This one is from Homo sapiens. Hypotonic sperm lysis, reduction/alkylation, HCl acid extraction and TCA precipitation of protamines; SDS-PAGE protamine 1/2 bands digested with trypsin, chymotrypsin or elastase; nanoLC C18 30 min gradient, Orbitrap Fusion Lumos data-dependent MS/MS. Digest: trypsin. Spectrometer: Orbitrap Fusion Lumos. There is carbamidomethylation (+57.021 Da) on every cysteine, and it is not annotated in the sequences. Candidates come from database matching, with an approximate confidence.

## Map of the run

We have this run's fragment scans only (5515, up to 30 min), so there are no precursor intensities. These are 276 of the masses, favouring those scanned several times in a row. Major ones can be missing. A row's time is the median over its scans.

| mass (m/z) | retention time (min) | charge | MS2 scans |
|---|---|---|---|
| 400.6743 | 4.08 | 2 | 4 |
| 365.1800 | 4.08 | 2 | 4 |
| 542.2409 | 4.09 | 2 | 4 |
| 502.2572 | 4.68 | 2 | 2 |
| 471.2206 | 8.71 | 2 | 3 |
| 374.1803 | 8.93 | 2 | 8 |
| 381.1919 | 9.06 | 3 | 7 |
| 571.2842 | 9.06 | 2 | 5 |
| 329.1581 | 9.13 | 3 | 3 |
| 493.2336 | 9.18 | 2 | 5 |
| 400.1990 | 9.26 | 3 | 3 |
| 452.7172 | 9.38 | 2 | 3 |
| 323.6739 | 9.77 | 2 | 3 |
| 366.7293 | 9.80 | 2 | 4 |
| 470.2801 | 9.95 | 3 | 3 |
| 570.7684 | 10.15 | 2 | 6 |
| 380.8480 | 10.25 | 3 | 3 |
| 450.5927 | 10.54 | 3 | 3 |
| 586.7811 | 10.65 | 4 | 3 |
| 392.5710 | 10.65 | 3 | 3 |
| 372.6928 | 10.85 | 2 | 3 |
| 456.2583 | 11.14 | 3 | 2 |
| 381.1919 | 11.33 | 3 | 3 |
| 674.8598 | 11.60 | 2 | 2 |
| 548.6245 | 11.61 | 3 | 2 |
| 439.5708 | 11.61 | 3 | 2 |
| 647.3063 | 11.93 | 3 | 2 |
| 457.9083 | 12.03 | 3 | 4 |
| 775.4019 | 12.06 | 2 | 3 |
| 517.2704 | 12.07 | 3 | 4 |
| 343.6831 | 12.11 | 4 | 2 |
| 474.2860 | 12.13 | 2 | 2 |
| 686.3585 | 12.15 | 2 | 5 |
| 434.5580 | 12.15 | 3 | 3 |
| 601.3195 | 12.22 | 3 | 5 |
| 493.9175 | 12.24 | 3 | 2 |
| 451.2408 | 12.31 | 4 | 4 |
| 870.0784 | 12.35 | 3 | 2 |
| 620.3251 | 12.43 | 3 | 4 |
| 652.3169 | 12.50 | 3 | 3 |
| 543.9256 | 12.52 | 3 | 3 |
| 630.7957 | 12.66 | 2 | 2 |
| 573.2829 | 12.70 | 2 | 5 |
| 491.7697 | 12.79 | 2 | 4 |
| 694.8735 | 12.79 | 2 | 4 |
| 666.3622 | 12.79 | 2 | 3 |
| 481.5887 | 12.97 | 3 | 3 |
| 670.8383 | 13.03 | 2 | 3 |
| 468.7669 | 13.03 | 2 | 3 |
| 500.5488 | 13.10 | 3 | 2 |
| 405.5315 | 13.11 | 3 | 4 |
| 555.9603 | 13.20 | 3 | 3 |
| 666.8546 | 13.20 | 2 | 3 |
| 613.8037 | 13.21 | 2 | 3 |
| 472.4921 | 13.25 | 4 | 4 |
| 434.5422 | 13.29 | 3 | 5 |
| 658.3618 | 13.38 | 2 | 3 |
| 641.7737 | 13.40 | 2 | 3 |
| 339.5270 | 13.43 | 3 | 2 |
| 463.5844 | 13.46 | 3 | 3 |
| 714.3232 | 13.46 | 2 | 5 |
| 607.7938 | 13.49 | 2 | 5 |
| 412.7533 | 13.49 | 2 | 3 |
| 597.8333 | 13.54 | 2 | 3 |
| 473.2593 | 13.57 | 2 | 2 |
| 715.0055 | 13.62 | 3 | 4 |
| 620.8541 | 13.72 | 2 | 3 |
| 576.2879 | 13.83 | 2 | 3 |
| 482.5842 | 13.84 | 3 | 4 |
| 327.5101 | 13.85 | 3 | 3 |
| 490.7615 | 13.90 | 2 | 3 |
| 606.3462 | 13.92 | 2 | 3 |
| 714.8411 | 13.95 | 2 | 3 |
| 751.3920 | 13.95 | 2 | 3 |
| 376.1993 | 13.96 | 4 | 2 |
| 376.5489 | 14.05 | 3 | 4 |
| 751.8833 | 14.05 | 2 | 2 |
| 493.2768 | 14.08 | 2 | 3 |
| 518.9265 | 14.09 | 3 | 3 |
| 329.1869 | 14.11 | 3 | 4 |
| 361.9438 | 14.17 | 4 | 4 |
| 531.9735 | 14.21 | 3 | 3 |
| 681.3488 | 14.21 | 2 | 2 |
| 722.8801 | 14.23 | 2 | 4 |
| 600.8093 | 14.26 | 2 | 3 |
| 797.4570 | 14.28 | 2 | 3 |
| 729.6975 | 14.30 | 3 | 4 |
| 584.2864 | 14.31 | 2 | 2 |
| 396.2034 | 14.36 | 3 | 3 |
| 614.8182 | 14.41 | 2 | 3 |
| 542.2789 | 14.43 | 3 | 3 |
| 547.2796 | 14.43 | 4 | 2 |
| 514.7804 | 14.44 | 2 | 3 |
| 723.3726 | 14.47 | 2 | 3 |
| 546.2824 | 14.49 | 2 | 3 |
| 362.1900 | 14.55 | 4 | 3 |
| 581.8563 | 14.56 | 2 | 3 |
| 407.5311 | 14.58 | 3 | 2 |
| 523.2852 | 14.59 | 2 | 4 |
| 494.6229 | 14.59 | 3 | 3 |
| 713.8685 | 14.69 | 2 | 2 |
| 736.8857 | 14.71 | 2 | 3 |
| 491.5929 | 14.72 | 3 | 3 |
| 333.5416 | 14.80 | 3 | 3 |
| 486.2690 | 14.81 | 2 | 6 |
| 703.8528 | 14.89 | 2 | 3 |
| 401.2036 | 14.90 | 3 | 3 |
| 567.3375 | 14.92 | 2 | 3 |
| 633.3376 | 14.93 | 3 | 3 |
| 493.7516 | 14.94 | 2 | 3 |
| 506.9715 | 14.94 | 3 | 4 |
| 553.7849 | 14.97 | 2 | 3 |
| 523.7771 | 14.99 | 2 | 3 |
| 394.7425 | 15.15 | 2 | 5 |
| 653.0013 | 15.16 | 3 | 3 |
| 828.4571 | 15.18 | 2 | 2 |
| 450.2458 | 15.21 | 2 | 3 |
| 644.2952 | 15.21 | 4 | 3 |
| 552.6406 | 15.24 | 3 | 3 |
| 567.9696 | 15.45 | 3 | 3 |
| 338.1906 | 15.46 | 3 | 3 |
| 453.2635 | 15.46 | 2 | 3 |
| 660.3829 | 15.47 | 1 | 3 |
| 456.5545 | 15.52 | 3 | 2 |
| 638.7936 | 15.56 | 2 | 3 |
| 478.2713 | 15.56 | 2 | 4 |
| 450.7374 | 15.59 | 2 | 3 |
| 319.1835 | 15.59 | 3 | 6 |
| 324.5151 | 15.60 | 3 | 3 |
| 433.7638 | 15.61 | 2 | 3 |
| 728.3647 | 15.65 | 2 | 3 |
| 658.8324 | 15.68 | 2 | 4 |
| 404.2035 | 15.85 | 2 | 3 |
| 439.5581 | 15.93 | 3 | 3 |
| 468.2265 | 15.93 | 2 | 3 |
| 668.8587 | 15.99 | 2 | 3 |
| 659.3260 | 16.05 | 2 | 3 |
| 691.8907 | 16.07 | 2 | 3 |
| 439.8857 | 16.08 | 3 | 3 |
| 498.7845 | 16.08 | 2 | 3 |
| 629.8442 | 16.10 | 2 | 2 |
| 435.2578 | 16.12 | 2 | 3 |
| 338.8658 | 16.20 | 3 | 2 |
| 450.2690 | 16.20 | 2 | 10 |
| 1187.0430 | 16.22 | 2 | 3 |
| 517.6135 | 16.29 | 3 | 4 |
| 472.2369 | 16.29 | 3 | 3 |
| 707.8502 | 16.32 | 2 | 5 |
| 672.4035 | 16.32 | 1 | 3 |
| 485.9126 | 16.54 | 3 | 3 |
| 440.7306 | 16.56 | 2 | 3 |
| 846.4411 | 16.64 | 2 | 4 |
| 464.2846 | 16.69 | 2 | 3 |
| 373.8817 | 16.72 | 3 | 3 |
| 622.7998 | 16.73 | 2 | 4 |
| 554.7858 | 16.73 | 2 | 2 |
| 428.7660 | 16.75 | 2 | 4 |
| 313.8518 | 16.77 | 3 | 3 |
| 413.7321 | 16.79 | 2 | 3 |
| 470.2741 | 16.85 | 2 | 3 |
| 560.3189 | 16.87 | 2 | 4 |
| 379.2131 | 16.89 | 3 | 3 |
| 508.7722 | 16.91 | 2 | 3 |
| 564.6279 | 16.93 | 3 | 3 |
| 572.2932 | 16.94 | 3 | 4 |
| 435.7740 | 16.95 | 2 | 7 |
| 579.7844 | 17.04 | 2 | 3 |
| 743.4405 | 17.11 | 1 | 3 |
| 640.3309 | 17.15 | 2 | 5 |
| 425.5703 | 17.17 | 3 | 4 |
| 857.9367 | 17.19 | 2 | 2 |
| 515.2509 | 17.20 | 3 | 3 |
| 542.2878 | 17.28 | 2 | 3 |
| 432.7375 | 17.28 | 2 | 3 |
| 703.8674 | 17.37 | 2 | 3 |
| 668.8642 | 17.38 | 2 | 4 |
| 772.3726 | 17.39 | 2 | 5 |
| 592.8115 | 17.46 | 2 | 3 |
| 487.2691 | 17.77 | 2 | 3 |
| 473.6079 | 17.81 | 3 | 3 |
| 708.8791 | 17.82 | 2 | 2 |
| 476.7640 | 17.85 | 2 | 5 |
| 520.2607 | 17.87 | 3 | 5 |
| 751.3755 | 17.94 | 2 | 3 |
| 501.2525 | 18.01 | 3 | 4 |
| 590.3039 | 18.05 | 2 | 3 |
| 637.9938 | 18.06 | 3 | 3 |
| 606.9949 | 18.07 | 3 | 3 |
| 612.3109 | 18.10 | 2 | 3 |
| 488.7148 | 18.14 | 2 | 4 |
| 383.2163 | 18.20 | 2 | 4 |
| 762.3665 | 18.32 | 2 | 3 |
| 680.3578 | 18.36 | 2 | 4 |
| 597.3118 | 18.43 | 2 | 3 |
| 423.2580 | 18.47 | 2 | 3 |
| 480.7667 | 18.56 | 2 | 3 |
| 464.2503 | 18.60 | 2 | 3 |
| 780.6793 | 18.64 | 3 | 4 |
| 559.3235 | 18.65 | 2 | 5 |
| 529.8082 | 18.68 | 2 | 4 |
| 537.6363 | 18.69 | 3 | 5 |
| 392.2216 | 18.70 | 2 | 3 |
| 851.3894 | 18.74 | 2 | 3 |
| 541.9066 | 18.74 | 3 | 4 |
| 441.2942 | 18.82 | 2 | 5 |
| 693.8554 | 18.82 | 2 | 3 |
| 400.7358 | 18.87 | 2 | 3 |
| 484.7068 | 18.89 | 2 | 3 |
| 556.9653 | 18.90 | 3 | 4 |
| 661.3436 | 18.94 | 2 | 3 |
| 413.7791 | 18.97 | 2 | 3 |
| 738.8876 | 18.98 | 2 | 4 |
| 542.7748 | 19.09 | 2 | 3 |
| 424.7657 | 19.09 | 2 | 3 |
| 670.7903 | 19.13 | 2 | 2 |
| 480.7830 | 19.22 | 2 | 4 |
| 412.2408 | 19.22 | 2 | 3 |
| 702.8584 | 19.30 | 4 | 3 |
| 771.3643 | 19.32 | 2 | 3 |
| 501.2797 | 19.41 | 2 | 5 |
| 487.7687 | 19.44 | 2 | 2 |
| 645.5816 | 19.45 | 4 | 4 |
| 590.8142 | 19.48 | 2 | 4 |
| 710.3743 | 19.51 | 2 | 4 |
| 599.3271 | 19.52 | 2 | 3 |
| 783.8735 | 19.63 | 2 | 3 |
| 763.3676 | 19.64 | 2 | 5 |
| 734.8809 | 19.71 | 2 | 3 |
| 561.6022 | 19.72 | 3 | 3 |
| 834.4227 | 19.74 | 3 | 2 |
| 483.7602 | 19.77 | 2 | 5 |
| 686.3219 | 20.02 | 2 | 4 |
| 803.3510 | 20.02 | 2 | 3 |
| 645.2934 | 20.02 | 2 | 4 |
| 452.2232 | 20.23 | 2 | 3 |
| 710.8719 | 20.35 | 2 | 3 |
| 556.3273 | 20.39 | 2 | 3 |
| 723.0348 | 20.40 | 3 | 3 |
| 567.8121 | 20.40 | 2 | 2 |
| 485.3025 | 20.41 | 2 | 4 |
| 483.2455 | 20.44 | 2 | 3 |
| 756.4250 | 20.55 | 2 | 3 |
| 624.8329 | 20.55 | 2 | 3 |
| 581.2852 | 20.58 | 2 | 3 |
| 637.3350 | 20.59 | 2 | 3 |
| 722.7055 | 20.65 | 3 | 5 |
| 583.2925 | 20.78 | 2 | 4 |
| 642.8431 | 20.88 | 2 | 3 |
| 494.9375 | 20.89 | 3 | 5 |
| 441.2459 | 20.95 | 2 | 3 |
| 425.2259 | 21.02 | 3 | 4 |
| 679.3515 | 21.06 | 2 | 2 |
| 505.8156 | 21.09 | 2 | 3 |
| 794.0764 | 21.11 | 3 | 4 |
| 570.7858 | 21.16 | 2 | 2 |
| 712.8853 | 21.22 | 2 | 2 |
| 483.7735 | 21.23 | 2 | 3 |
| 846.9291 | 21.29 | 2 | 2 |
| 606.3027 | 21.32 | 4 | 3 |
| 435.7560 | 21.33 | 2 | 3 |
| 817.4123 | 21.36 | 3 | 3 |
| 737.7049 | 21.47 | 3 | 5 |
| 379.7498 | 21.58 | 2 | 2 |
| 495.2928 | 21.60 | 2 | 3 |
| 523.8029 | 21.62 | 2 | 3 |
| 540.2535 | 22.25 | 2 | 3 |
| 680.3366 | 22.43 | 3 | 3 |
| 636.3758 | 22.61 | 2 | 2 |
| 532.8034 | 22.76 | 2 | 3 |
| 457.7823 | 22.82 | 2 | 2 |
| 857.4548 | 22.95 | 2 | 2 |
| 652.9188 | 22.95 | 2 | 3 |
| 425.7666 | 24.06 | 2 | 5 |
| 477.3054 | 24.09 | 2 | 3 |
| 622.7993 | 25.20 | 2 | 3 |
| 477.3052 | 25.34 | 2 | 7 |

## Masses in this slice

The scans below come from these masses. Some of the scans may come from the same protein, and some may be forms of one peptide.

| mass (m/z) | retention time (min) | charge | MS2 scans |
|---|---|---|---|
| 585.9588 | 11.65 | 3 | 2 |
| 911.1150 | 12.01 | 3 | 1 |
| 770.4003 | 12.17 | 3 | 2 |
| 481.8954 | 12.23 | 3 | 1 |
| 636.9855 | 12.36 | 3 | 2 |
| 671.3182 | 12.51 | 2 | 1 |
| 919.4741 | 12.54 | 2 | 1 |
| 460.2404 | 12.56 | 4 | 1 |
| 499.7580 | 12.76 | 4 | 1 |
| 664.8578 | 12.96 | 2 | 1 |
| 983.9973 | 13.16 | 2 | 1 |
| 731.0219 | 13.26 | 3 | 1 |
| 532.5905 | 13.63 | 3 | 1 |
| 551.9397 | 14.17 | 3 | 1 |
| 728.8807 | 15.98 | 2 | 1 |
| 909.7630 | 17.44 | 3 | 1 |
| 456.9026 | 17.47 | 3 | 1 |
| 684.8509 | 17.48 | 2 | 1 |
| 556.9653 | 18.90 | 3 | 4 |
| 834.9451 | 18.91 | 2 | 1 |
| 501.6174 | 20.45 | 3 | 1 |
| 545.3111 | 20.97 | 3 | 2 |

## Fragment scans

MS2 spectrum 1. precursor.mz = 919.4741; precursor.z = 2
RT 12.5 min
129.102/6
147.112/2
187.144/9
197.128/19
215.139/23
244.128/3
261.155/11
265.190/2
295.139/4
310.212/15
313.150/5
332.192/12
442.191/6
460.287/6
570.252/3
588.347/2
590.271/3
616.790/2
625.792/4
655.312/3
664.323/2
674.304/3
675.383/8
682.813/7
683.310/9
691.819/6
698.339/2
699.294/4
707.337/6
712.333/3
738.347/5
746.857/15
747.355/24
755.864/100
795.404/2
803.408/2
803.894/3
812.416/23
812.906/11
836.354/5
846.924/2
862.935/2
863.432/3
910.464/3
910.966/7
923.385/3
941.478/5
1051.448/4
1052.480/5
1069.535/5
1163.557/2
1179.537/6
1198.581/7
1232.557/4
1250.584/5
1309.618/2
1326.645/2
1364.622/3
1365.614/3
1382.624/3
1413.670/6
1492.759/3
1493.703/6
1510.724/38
Fragment annotation:
129.102 y1-H2O
147.112 y1
187.144 a2
197.128 b2-H2O
215.139 b2
244.128 y2-NH3
261.155 y2
295.139 int. PSQ-H2O
310.212 b3-H2O
313.150 int. PSQ
332.192 y3
442.191 int. PSQE
460.287 y4
570.252 int. PSQEQ
588.347 y5
655.312 y11-NH3++
675.383 y6
698.339 y12-H2O++
699.294 int. PSQEQE
707.337 y12++
746.857 y13-H2O++
747.355 y13-NH3++
755.864 y13++
795.404 y7-NH3
803.408 y14-H2O++
803.894 y14-NH3++
812.416 y14++
862.935 y15++
863.432 y15++ M+1
910.464 prec-H2O++
910.966 prec-NH3++
941.478 y8
1069.535 y9
1163.557 b10
1198.581 y10
1309.618 y11-NH3
1326.645 y11
1413.670 y12
1493.703 y13-NH3
1510.724 y13
Leading candidate: ITIPSQEQEHSQKANK (0.99)

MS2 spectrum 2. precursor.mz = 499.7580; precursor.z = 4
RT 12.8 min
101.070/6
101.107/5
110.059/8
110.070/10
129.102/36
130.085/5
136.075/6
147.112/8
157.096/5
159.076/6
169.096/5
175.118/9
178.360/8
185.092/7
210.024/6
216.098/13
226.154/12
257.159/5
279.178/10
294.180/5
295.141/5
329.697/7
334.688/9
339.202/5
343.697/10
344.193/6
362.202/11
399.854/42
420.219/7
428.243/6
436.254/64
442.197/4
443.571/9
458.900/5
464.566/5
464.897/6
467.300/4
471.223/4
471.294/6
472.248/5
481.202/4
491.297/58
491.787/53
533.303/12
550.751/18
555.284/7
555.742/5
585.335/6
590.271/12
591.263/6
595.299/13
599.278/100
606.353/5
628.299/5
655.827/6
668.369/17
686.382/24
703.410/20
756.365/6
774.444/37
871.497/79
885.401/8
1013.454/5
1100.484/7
Fragment annotation:
101.070 Imm-Q
101.107 Imm-K
110.070 Imm-H
129.102 y1-H2O
130.085 y1-NH3
147.112 y1
216.098 b2
257.159 y2-H2O
334.688 b6-H2O++
343.697 b6++
344.193 b3
362.202 y3
399.854 y10+++
471.223 y12+++
471.294 int. KQIT
472.248 b4
550.751 y9++
585.335 b5
590.271 y10-H2O++
599.278 y10++
628.299 y5
655.827 y11++
668.369 b6-H2O
686.382 b6
756.365 y6
885.401 y7
1013.454 y8
1100.484 y9
Leading candidate: SQKQITIPSQEQEHSQK (0.99)
Further peaks fit a co-eluting peptide: KPAGLISASR [z=2] - y1 175.118, b2 226.154, y4 420.219, b5 467.300, y5 533.303, y7 703.410, y8 774.444, y9 871.497

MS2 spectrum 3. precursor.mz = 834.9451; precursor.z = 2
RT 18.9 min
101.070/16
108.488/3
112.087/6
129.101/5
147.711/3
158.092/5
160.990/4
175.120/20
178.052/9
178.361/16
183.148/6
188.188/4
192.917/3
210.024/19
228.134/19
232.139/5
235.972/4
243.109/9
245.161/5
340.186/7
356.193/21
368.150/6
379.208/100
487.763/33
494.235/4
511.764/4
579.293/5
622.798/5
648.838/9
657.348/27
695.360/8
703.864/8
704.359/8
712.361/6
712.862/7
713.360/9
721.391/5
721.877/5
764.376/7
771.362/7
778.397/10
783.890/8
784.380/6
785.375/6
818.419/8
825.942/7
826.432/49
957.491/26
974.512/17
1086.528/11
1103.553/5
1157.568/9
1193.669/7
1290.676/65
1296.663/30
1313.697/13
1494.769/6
Fragment annotation:
101.070 Imm-Q
112.087 Imm-R-NH3
158.092 y1-NH3
175.120 y1
228.134 b2
232.139 y2
243.109 int. NQ
340.186 int. PIE
356.193 b3
379.208 y3
487.763 y8++
494.235 y4
648.838 y11-NH3++
657.348 y11++
695.360 b6
712.862 y12-NH3++
713.360 y12-NH3++ M+1
721.391 y12++
764.376 y6
778.397 y13++
825.942 prec-H2O++
826.432 prec-NH3++
957.491 y8-NH3
974.512 y8
1086.528 y9-NH3
1103.553 y9
1290.676 b11
1296.663 y11-NH3
1313.697 y11
1494.769 b13
Leading candidate: INQPIEPLNRDFGR (0.99)

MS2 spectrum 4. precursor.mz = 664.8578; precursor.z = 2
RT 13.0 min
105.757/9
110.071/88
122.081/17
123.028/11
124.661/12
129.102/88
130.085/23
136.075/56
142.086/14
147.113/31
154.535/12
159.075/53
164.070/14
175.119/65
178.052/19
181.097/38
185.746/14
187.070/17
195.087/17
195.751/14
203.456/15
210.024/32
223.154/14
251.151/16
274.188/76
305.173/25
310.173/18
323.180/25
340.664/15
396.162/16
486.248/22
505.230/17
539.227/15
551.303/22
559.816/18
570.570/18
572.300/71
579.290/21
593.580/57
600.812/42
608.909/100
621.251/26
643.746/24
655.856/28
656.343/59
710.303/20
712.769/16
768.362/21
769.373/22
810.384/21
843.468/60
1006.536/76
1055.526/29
Fragment annotation:
110.071 Imm-H
136.075 Imm-Y
175.119 y1
195.087 int. GH
274.188 y2
305.173 b3-H2O
323.180 b3
486.248 b4
572.300 y9++
600.812 y10++
655.856 prec-H2O++
656.343 prec-NH3++
810.384 b7-NH3
843.468 y7
1006.536 y8
1055.526 b9
Leading candidate: KGHYQNVVEVR (0.99)

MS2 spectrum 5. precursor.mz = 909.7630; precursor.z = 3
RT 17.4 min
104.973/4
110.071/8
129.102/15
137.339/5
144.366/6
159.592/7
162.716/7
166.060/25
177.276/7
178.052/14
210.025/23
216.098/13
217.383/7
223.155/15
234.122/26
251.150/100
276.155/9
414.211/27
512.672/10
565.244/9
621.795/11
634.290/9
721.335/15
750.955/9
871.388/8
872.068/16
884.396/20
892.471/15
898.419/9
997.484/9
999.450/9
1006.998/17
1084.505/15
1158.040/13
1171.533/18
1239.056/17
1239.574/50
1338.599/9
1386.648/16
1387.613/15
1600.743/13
Fragment annotation:
110.071 Imm-H
129.102 y1-H2O
216.098 int. SQ
223.155 a2
251.150 b2
276.155 y2
414.211 b3
621.795 b11++
721.335 y6
871.388 b8
872.068 y23+++
884.396 y7
997.484 y8
999.450 b9
1006.998 y18++
1084.505 y9
1171.533 y10
1239.056 y22++
1386.648 y12
1600.743 y14
Leading candidate: LHYGEN[Deamidated]GVQKDVSQSSIYSQTEEK (0.95)

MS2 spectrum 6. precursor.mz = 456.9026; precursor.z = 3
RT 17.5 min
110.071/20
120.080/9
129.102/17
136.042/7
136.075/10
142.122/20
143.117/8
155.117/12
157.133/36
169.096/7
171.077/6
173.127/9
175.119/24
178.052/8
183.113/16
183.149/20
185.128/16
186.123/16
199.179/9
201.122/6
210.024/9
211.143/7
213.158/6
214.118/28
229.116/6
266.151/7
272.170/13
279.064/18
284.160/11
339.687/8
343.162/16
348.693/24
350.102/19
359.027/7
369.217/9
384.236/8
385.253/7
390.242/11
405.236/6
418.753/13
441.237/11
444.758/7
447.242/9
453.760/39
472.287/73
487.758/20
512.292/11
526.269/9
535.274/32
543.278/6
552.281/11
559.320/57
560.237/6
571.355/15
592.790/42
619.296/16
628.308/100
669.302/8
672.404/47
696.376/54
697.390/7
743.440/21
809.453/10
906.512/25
Fragment annotation:
110.071 Imm-H
157.133 a2
173.127 int. LS-CO
175.119 y1
183.113 int. LS-H2O
183.149 int. PL-CO
185.128 b2
201.122 int. LS
211.143 int. PL
279.064 int. DM[Dioxidation]
339.687 y6-H2O++
348.693 y6++
350.102 int. ADM[Dioxidation]
405.236 y7++
444.758 y8-H2O++
453.760 y8++
472.287 y4
526.269 y9-H2O++
535.274 y9++
559.320 y5
560.237 b5
592.790 y10++
619.296 y11-H2O++
628.308 y11++
696.376 y6
809.453 y7
906.512 y8
Leading candidate: IADM[Dioxidation]PLHSPLSR (0.90)

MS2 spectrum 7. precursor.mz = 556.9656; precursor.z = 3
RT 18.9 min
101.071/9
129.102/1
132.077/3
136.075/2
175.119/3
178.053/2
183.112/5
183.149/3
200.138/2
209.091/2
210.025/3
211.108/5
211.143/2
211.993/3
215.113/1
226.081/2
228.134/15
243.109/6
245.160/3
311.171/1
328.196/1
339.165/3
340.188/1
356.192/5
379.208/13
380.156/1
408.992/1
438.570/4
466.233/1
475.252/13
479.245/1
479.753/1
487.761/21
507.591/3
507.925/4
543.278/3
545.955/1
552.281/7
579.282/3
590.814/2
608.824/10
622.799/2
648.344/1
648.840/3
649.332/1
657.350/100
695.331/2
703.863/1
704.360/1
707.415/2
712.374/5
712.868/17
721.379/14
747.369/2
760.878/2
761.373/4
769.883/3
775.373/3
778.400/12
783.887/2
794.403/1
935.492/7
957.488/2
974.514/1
The same neutral mass as scan 3, at another charge and at about the same time. The peaks in common include scan 3's b3, y1, y3, y8, y8++, y11++, y12++ and y13++.
Fragment annotation:
101.071 Imm-Q
175.119 y1
183.149 int. PI-CO
200.138 a2
211.108 b2-NH3
211.143 int. PI
215.113 y2-NH3
228.134 b2
243.109 int. NQ
328.196 a3
339.165 b3-NH3
340.188 int. PIE
356.192 b3
379.208 y3
438.570 y11+++
479.245 y8-NH3++
487.761 y8++
543.278 y9-H2O++
552.281 y9++
608.824 y10++
648.344 y11-H2O++
648.840 y11-NH3++
657.350 y11++
712.374 y12-H2O++
712.868 y12-NH3++
721.379 y12++
769.883 y13-NH3++
778.400 y13++
957.488 y8-NH3
974.514 y8
Leading candidate: INQPIEPLNRDFGR (0.99)

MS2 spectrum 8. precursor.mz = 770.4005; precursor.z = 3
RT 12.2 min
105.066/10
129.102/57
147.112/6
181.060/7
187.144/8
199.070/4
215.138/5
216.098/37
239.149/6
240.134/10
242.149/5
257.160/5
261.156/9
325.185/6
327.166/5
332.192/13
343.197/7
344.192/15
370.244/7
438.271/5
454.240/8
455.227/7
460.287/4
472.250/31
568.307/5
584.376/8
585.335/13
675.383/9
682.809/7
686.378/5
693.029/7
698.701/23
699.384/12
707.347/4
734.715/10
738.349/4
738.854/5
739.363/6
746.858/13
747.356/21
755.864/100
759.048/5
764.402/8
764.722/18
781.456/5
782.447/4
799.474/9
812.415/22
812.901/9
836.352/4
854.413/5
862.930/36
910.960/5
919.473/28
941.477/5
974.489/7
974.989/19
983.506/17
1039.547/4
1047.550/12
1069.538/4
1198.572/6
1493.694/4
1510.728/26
Against scan 2, this peptide measures about 313.18 Da heavier. The peaks in common include that scan's b2, b3, b4, b5, b6 and y1. Moved by the same mass, divided by the ion's charge: scan 2's y3 to 675.383 (y6 here), y5 to 941.477 (y8 here), y6 to 1069.538 (y9 here), y7 to 1198.572 (y10 here), y10++ to 755.864 (y13++ here).
Fragment annotation:
129.102 y1-H2O
147.112 y1
187.144 int. IT-CO
199.070 b2-NH3
215.138 int. IT
216.098 b2
242.149 int. QI
257.160 int. QK
261.156 y2
325.185 int. QIT-H2O
327.166 b3-NH3
332.192 y3
343.197 int. QIT
344.192 b3
370.244 int. KQI
454.240 b4-H2O
455.227 b4-NH3
460.287 y4
472.250 b4
568.307 b5-NH3
585.335 b5
675.383 y6
686.378 b6
698.701 y18+++
746.858 y13-H2O++
747.356 y13-NH3++
755.864 y13++
764.402 prec-H2O+++
764.722 prec-NH3+++
781.456 b7-H2O
782.447 b7-NH3
799.474 b7
812.415 y14++
854.413 y15-NH3++
862.930 y15++
910.960 y16-NH3++
919.473 y16++
941.477 y8
974.489 y17-H2O++
974.989 y17-NH3++
983.506 y17++
1047.550 y18++
1069.538 y9
1198.572 y10
1493.694 y13-NH3
1510.728 y13
Leading candidate: SQKQITIPSQEQEHSQKANK (0.99)

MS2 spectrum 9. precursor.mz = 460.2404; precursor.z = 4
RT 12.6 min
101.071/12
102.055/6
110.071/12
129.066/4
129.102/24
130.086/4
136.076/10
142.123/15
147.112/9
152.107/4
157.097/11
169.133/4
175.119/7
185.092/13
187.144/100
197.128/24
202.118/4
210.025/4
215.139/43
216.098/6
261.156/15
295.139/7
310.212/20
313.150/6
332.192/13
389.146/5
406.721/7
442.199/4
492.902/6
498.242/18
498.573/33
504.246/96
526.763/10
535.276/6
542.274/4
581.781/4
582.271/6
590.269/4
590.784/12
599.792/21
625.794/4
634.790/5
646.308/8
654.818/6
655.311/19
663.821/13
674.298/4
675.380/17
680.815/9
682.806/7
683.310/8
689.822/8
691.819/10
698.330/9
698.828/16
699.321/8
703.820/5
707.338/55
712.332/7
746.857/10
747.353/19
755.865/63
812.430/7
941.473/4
The same neutral mass as scan 1, in a different charge state and at about the same time. Shared peaks include that scan's b2, y1, y2, y3, y6, y8, y12++ and y13++.
Fragment annotation:
101.071 Imm-Q
102.055 Imm-E
110.071 Imm-H
129.102 y1-H2O
130.086 y1-NH3
147.112 y1
157.097 int. PS-CO
185.092 int. PS
187.144 a2
197.128 b2-H2O
215.139 b2
216.098 int. SQ
261.156 y2
295.139 int. PSQ-H2O
310.212 b3-H2O
313.150 int. PSQ
332.192 y3
406.721 y7++
504.246 y13+++
526.763 y9-NH3++
535.276 y9++
590.784 y10-H2O++
599.792 y10++
654.818 y11-H2O++
655.311 y11-NH3++
663.821 y11++
675.380 y6
698.330 y12-H2O++
698.828 y12-NH3++
707.338 y12++
746.857 y13-H2O++
747.353 y13-NH3++
755.865 y13++
812.430 y7
941.473 y8
Leading candidate: ITIPSQEQEHSQKANK (0.99)

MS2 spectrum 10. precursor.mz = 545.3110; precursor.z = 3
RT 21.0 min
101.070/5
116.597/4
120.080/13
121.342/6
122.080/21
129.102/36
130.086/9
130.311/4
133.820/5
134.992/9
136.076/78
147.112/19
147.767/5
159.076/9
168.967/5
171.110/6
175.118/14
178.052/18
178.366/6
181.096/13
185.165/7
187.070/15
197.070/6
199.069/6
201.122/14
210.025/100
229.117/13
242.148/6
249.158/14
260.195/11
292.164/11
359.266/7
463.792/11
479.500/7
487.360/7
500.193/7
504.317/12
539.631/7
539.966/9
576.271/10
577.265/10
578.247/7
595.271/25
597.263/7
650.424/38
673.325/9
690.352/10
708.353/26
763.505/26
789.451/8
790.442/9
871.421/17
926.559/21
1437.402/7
Fragment annotation:
129.102 y1-H2O
130.086 y1-NH3
136.076 Imm-Y
147.112 y1
201.122 int. SI
260.195 y2
292.164 int. YK
359.266 y3
463.792 y7++
487.360 y4
504.317 int. IYKV
539.631 prec-NH3+++
539.966 prec-NH3+++ M+1
577.265 b5-H2O
578.247 b5-NH3
595.271 b5
650.424 y5
690.352 b6-H2O
708.353 b6
763.505 y6
871.421 b7
926.559 y7
Leading candidate: KESYSIYIYKVLK (0.99)

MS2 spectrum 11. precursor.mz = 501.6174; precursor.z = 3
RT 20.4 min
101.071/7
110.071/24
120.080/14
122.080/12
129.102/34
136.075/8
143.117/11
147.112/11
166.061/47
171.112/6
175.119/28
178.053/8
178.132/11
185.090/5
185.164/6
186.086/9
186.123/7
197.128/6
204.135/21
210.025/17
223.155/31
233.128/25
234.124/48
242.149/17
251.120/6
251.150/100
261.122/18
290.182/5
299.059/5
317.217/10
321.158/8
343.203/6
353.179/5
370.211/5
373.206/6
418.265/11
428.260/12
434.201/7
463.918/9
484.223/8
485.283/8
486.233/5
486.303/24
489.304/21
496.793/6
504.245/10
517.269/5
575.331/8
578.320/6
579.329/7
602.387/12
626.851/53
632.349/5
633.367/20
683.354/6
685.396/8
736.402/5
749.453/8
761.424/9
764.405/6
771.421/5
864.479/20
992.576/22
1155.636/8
Fragment annotation:
110.071 Imm-H
120.080 Imm-F
129.102 y1-H2O
136.075 Imm-Y
143.117 int. LG-CO
147.112 y1
171.112 int. LG
186.123 y2-H2O
204.135 y2
223.155 a2
233.128 int. PY-CO
251.150 b2
261.122 int. PY
317.217 y3
418.265 y4
463.918 y12+++
489.304 y5
496.793 y9++
504.245 int. PYKD
578.320 y10++
602.387 y6
626.851 y11++
749.453 y7
864.479 y8
992.576 y9
1155.636 y10
Leading candidate: LHPYKDFIATLGK (0.99)

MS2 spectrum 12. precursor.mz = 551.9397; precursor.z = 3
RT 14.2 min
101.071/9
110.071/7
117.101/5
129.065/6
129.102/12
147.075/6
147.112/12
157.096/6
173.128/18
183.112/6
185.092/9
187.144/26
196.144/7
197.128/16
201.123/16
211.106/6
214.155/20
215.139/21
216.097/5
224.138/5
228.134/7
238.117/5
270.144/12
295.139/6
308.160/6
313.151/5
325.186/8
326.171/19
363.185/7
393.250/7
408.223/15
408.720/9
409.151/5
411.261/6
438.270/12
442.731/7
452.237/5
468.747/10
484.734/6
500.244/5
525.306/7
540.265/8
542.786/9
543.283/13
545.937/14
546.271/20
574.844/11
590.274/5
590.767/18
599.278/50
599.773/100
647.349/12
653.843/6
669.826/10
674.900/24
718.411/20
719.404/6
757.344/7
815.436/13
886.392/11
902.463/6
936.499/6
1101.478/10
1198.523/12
Fragment annotation:
101.071 a1
110.071 Imm-H
129.102 y1-H2O
147.112 y1
214.155 a2
224.138 b2-H2O
295.139 int. PSQ-H2O
313.151 int. PSQ
325.186 b3-H2O
326.171 b3-NH3
363.185 y3
438.270 b4-H2O
500.244 y4
545.937 prec-H2O+++
546.271 prec-H2O+++ M+1
590.767 y10-H2O++
599.773 y10++
757.344 y6
886.392 y7
1101.478 y9
1198.523 y10
Leading candidate: QITIPSQEQEHSQ[Deamidated]K (0.98)

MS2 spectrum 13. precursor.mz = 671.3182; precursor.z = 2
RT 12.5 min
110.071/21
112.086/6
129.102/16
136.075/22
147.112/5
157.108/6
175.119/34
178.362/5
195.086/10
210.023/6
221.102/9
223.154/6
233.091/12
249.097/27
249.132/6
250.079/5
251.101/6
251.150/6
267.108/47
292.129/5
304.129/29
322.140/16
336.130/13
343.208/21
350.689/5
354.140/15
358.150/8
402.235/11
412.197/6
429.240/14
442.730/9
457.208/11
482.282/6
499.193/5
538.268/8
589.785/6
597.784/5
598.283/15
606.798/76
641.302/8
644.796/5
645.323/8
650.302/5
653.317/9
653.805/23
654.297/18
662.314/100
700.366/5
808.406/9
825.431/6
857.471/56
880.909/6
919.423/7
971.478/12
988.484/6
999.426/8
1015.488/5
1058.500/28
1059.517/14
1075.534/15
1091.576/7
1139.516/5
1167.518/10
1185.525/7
Fragment annotation:
110.071 Imm-H
112.086 Imm-R-NH3
136.075 Imm-Y
157.108 y1-H2O
175.119 y1
233.091 int. SY-H2O
249.097 b2-H2O
251.101 int. SY
267.108 b2
336.130 b3-H2O
343.208 y3
354.140 b3
482.282 y4-NH3
499.193 b4-H2O
538.268 y8++
598.283 y9-NH3++
606.798 y9++
662.314 prec-H2O++
808.406 y6-NH3
825.431 y6
971.478 y7-NH3
999.426 b7
1058.500 y8-NH3
1075.534 y8
1139.516 a9
1167.518 b9
Leading candidate: EHSYYYRPAR (0.98)

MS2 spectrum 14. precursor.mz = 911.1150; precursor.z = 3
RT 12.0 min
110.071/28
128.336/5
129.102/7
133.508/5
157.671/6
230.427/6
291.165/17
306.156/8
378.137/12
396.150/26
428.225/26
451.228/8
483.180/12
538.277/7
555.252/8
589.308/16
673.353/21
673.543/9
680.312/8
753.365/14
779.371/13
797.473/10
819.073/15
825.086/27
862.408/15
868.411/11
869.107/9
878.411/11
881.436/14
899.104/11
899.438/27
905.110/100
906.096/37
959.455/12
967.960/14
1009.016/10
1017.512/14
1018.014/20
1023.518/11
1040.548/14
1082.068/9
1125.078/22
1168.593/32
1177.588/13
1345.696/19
Fragment annotation:
110.071 Imm-H
129.102 y1-H2O
291.165 y3
306.156 int. PAH
378.137 b3-H2O
396.150 b3
428.225 y4
483.180 b4
538.277 y5-H2O
589.308 y10++
673.353 y12++
753.365 y13++
779.371 b7-H2O
797.473 y7
825.086 y22+++
905.110 prec-H2O+++
959.455 y17-NH3++
1017.512 y18++
1018.014 y18++ M+1
1023.518 y9-NH3
1040.548 y9
1125.078 y20++
1168.593 y21++
1345.696 y12
Leading candidate: EEHSSKVQTSLCPAHQDKLQHGSK (0.90)

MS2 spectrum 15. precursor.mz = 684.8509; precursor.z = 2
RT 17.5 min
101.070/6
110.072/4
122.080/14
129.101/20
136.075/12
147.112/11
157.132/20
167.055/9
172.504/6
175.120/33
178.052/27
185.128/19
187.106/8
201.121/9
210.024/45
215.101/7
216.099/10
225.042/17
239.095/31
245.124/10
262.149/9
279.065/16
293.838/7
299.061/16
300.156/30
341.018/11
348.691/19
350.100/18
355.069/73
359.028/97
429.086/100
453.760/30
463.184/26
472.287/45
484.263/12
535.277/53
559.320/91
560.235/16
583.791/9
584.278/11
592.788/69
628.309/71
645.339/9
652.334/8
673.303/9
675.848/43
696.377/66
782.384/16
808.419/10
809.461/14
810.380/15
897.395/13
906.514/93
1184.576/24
Same neutral mass as scan 6, in a different charge state and at about the same time. The peaks in common include that scan's y6, y6++, y7, y8, y8++, y9++, y10++ and y11++.
Fragment annotation:
110.072 Imm-H
157.132 a2
175.120 y1
185.128 b2
201.121 int. LS
245.124 y2-NH3
262.149 y2
279.065 int. DM[Dioxidation]
300.156 b3
348.691 y6++
350.100 int. ADM[Dioxidation]
453.760 y8++
463.184 b4
472.287 y4
535.277 y9++
559.320 y5
560.235 b5
583.791 y10-H2O++
584.278 y10-NH3++
592.788 y10++
628.309 y11++
675.848 prec-H2O++
696.377 y6
782.384 a7
809.461 y7
810.380 b7
906.514 y8
1184.576 y10
Leading candidate: IADM[Dioxidation]PLHSPLSR (0.90)

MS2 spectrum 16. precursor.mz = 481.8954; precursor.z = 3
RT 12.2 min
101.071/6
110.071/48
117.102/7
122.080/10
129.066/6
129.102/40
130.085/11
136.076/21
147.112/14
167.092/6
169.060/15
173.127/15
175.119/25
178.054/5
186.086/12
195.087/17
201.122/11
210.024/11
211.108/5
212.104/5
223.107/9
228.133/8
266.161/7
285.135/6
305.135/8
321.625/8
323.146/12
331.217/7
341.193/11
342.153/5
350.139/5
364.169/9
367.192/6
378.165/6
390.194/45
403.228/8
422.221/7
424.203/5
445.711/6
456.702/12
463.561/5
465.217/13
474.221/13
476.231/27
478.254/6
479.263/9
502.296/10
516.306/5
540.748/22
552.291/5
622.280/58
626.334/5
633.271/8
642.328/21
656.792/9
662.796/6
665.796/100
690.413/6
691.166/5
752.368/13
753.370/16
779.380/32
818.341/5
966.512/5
Fragment annotation:
136.076 Imm-Y
173.127 a2
175.119 y1
201.122 b2
331.217 y2
424.203 y7-NH3++
476.231 y8++
540.748 y9++
622.280 y10++
656.792 y11-H2O++
665.796 y11++
Leading candidate: ISYQ[Deamidated]SSSTEERR (0.99)

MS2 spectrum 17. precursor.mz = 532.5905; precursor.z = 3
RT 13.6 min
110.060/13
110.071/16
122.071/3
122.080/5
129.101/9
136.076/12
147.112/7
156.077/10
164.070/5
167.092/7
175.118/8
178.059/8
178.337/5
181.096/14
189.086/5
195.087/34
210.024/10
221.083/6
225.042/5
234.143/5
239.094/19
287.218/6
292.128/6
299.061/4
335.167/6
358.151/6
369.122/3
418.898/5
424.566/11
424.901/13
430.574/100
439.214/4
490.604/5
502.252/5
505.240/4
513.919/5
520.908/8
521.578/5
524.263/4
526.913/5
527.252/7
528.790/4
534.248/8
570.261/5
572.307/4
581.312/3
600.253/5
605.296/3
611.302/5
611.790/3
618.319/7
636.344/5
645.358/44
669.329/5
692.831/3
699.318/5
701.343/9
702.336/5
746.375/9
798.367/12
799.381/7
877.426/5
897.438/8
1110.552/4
Fragment annotation:
110.071 Imm-H
136.076 Imm-Y
156.077 y1
167.092 a2
195.087 b2
335.167 y5++
358.151 b3
505.240 b9-NH3++
526.913 prec-NH3+++
527.252 prec-NH3+++ M+1
570.261 y4
600.253 b5
611.302 y10-NH3++
669.329 y5
692.831 y11-NH3++
699.318 b6
701.343 y11++
798.367 y6
897.438 y7
1110.552 y9
Leading candidate: GHYQNVVEVREEH (0.99)

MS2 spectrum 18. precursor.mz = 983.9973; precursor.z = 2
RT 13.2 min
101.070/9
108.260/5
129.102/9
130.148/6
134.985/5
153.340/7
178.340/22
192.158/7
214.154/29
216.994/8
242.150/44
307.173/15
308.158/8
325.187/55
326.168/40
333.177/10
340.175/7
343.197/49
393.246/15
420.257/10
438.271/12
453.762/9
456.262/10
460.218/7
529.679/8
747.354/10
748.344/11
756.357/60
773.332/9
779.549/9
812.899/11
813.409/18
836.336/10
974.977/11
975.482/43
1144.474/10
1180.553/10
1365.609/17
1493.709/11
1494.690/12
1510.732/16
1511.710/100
Fragment annotation:
101.070 a1
129.102 y1-H2O
214.154 a2
242.150 b2
325.187 b3-H2O
326.168 b3-NH3
333.177 y3
343.197 b3
438.271 b4-H2O
747.354 y13-H2O++
756.357 y13++
812.899 y14++
975.482 prec-NH3++
1493.709 y13-H2O
1494.690 y13-NH3
1511.710 y13
Leading candidate: QITIPSQEQEHSQKAN[Deamidated]K (0.80)

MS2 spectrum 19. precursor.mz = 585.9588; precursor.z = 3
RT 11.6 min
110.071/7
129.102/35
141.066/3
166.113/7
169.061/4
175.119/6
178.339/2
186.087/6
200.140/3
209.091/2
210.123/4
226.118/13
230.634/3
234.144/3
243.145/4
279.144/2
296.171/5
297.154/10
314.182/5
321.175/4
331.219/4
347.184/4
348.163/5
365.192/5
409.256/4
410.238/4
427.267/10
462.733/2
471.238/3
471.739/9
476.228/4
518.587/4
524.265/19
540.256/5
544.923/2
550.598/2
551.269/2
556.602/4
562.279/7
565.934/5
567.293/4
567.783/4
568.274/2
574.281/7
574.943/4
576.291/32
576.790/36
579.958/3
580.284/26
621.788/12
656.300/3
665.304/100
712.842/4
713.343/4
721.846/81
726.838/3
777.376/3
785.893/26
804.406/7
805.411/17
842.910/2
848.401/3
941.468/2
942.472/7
Relative to scan 16, this peptide measures about 312.19 Da heavier. Shared peaks include scan 16's y1, y2 and y8++.
Fragment annotation:
166.113 y2++
169.061 b2-NH3
175.119 y1
186.087 b2
230.634 y3++
243.145 int. NK
296.171 b3-H2O
297.154 b3-NH3
314.182 b3
331.219 y2
409.256 b4-H2O
410.238 b4-NH3
427.267 b4
476.228 y8++
524.265 y13+++
540.256 y9++
562.279 y14+++
579.958 prec-H2O+++
580.284 prec-NH3+++
621.788 y10++
656.300 y11-H2O++
665.304 y11++
712.842 y12-H2O++
713.343 y12-H2O++ M+1
721.846 y12++
785.893 y13++
842.910 y14++
Leading candidate: ANKISYQSSSTEERR (0.99)
Further peaks fit a co-eluting peptide: QVHPDTGISSK [z=2] - y2 234.144, y3 321.175, b3 365.192, y8 804.406, y9 941.468

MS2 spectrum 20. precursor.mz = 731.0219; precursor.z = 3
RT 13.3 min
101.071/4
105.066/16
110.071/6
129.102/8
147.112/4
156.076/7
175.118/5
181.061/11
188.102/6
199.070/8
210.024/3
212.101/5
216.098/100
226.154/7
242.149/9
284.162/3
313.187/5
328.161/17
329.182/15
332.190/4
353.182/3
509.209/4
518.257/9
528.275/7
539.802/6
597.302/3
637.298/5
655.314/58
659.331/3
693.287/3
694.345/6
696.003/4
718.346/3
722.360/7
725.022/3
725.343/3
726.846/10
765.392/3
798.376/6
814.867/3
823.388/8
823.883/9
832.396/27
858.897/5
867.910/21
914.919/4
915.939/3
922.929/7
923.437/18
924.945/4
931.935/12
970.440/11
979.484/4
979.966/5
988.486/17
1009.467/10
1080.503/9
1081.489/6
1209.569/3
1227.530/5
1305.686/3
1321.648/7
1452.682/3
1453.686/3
Fragment annotation:
101.071 Imm-Q
110.071 Imm-H
129.102 y1-H2O
147.112 y1
188.102 a2
199.070 b2-NH3
212.101 int. PN
216.098 b2
226.154 int. PK
242.149 int. QI
313.187 int. IQA
328.161 y6++
329.182 b3
332.190 y3
518.257 y5
528.275 b5
637.298 y6-H2O
655.314 y6
694.345 int. PNPKQE
725.022 prec-H2O+++
725.343 prec-NH3+++
726.846 y12++
798.376 int. PKQEPW[Dioxidation]
823.388 y14-H2O++
823.883 y14-NH3++
832.396 y14++
858.897 y15-H2O++
867.910 y15++
922.929 y16-H2O++
923.437 y16-NH3++
931.935 y16++
970.440 y8
979.484 y17-H2O++
979.966 y17-NH3++
988.486 y17++
1227.530 y10
1452.682 y12
1453.686 y12 M+1
Leading candidate: SQIQAPNPKQEPW[Dioxidation]HGENAK (0.85)

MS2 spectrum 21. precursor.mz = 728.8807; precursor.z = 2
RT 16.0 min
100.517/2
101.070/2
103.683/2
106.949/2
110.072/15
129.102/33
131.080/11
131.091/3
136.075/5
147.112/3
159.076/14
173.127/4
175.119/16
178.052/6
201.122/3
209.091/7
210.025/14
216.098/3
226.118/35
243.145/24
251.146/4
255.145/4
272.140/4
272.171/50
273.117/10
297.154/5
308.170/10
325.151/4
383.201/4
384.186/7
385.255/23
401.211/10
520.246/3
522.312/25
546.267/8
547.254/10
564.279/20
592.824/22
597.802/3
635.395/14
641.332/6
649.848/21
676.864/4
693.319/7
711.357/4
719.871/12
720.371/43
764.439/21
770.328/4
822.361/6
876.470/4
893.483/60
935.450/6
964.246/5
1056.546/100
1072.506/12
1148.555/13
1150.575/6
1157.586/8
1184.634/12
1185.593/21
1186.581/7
Fragment annotation:
110.072 Imm-H
131.080 a2
136.075 Imm-Y
159.076 b2
175.119 y1
243.145 int. NK
255.145 y2-NH3
272.171 y2
273.117 b3
383.201 b4-H2O
384.186 b4-NH3
385.255 y3
401.211 b4
522.312 y4
546.267 b5-H2O
547.254 b5-NH3
564.279 b5
592.824 y9++
635.395 y5
641.332 y10-NH3++
649.848 y10++
693.319 b6
719.871 prec-H2O++
720.371 prec-NH3++
764.439 y6
822.361 b7
876.470 y7-NH3
893.483 y7
935.450 b8
1056.546 y8
1072.506 b9
1157.586 a10
1184.634 y9
1185.593 b10
Leading candidate: SANKYEEIHLPR (0.99)

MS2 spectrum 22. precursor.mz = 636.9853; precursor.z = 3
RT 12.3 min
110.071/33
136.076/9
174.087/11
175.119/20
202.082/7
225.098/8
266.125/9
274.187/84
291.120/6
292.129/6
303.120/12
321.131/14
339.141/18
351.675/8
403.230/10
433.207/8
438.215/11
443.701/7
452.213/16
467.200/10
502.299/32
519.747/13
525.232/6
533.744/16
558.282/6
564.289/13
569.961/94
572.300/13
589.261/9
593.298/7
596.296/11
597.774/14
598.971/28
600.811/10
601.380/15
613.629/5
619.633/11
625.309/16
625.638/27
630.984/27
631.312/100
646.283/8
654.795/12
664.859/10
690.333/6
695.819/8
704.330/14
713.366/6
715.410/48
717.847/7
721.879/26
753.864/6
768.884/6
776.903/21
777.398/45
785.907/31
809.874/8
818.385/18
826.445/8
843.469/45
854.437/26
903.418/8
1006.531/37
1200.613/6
Against scan 4, this peptide measures about 580.23 Da heavier. Shared peaks include that scan's y1, y2, y7, y8, y9++ and y10++. Moved by the same mass: scan 4's b3 to 903.418 (b8 here).
Fragment annotation:
110.071 Imm-H
136.076 Imm-Y
174.087 a2
175.119 y1
202.082 b2
225.098 b4-H2O++
266.125 int. HQ
274.187 y2
292.129 int. YQ
321.131 b3-H2O
339.141 b3
403.230 y3
443.701 b8-NH3++
452.213 b8++
467.200 b4
502.299 y4
525.232 b9-NH3++
533.744 b9++
569.961 y14+++
572.300 y9++
589.261 b10-NH3++
597.774 b10++
598.971 y15+++
600.811 y10++
630.984 prec-H2O+++
631.312 prec-NH3+++
646.283 b11-NH3++
654.795 b11++
664.859 y11++
695.819 b12-NH3++
704.330 b12++
713.366 y12-NH3++
715.410 y6
721.879 y12++
753.864 b13++
776.903 y13-H2O++
777.398 y13-NH3++
785.907 y13++
809.874 b14-NH3++
818.385 b14++
826.445 y7-NH3
843.469 y7
854.437 y14++
903.418 b8
1006.531 y8
1200.613 y10
Leading candidate: NSHQNKGHYQNVVEVR (0.99)

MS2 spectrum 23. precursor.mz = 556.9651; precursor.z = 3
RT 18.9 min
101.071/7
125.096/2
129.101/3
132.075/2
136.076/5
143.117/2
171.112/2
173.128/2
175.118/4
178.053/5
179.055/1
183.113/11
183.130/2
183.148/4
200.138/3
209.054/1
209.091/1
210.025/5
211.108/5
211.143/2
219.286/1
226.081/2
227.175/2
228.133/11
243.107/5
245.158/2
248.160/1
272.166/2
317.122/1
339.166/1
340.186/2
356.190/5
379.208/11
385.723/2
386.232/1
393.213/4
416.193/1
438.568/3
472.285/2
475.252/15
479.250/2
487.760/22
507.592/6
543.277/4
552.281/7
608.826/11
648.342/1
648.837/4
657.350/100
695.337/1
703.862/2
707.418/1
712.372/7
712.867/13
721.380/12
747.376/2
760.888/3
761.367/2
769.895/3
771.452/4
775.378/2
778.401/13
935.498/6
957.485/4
Same precursor as scan 7 and at about the same time. Shared peaks include that scan's y3, y8++, y9++, y10++, y11++, y11+++, y12++ and y13++.
Fragment annotation:
101.071 Imm-Q
175.118 y1
183.148 int. PI-CO
200.138 a2
211.108 b2-NH3
211.143 int. PI
228.133 b2
243.107 int. NQ
339.166 b3-NH3
340.186 int. PIE
356.190 b3
379.208 y3
438.568 y11+++
479.250 y8-NH3++
487.760 y8++
543.277 y9-H2O++
552.281 y9++
608.826 y10++
648.342 y11-H2O++
648.837 y11-NH3++
657.350 y11++
712.372 y12-H2O++
712.867 y12-NH3++
721.380 y12++
778.401 y13++
957.485 y8-NH3
Leading candidate: INQPIEPLNRDFGR (0.99)

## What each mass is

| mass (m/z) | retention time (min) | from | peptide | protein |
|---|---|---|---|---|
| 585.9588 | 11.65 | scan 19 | ANKISYQSSSTEERR | SEMG1 |
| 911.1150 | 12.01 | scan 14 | EEHSSKVQTSLCPAHQDKLQHGSK | SEMG1 |
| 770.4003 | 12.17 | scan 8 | SQKQITIPSQEQEHSQKANK | SEMG1 |
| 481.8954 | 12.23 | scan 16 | ISYQ[Deamidated]SSSTEERR | SEMG1 (or a close relative) |
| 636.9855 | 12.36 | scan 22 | NSHQNKGHYQNVVEVR | SEMG1 |
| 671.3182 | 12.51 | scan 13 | EHSYYYRPAR | CFAP90 |
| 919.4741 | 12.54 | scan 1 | ITIPSQEQEHSQKANK | SEMG1 |
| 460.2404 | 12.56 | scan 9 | ITIPSQEQEHSQKANK | SEMG1 |
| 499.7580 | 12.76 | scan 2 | SQKQITIPSQEQEHSQK | SEMG1 |
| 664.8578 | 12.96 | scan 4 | KGHYQNVVEVR | SEMG1 |
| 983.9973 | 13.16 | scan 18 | QITIPSQEQEHSQKAN[Deamidated]K (uncertain) | SEMG1, if the peptide is right |
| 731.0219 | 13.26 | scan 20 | SQIQAPNPKQEPW[Dioxidation]HGENAK | SEMG1 |
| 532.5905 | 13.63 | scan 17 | GHYQNVVEVREEH | SEMG1 |
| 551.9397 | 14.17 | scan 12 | QITIPSQEQEHSQ[Deamidated]K | SEMG1 |
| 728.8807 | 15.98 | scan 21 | SANKYEEIHLPR | SPMIP10 |
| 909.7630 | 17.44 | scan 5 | LHYGEN[Deamidated]GVQKDVSQSSIYSQTEEK | SEMG1 |
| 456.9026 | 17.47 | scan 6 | IADM[Dioxidation]PLHSPLSR | SPMIP10 |
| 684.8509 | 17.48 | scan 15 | IADM[Dioxidation]PLHSPLSR | SPMIP10 |
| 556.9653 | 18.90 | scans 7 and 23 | INQPIEPLNRDFGR | CFAP90 |
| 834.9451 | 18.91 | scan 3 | INQPIEPLNRDFGR | CFAP90 |
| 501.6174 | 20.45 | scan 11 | LHPYKDFIATLGK | ACP3 |
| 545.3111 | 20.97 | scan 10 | KESYSIYIYKVLK | H2BC1 |

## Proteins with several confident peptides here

- Scans 1, 2, 4, 5, 8, 9, 12, 14, 16, 17, 19, 20 and 22: 12 peptides of Semenogelin-1 (SEMG1, P04279). These scans cover residues 212-251, 283-321, 326-345 and 386-404 of its 462 residues. 1 of the peptides could also come from a close relative. Scan 18 may belong here too.
- Scans 3, 7, 13 and 23: 2 peptides of Cilia- and flagella-associated protein 90 (CFAP90, A4QMS7). These scans cover residues 40-49 and 106-119 of its 147 residues.
- Scans 6, 15 and 21: 2 peptides of Sperm-associated microtubule inner protein 10 (SPMIP10, Q6ZNM6). These scans cover residues 26-37 and 108-119 of its 134 residues.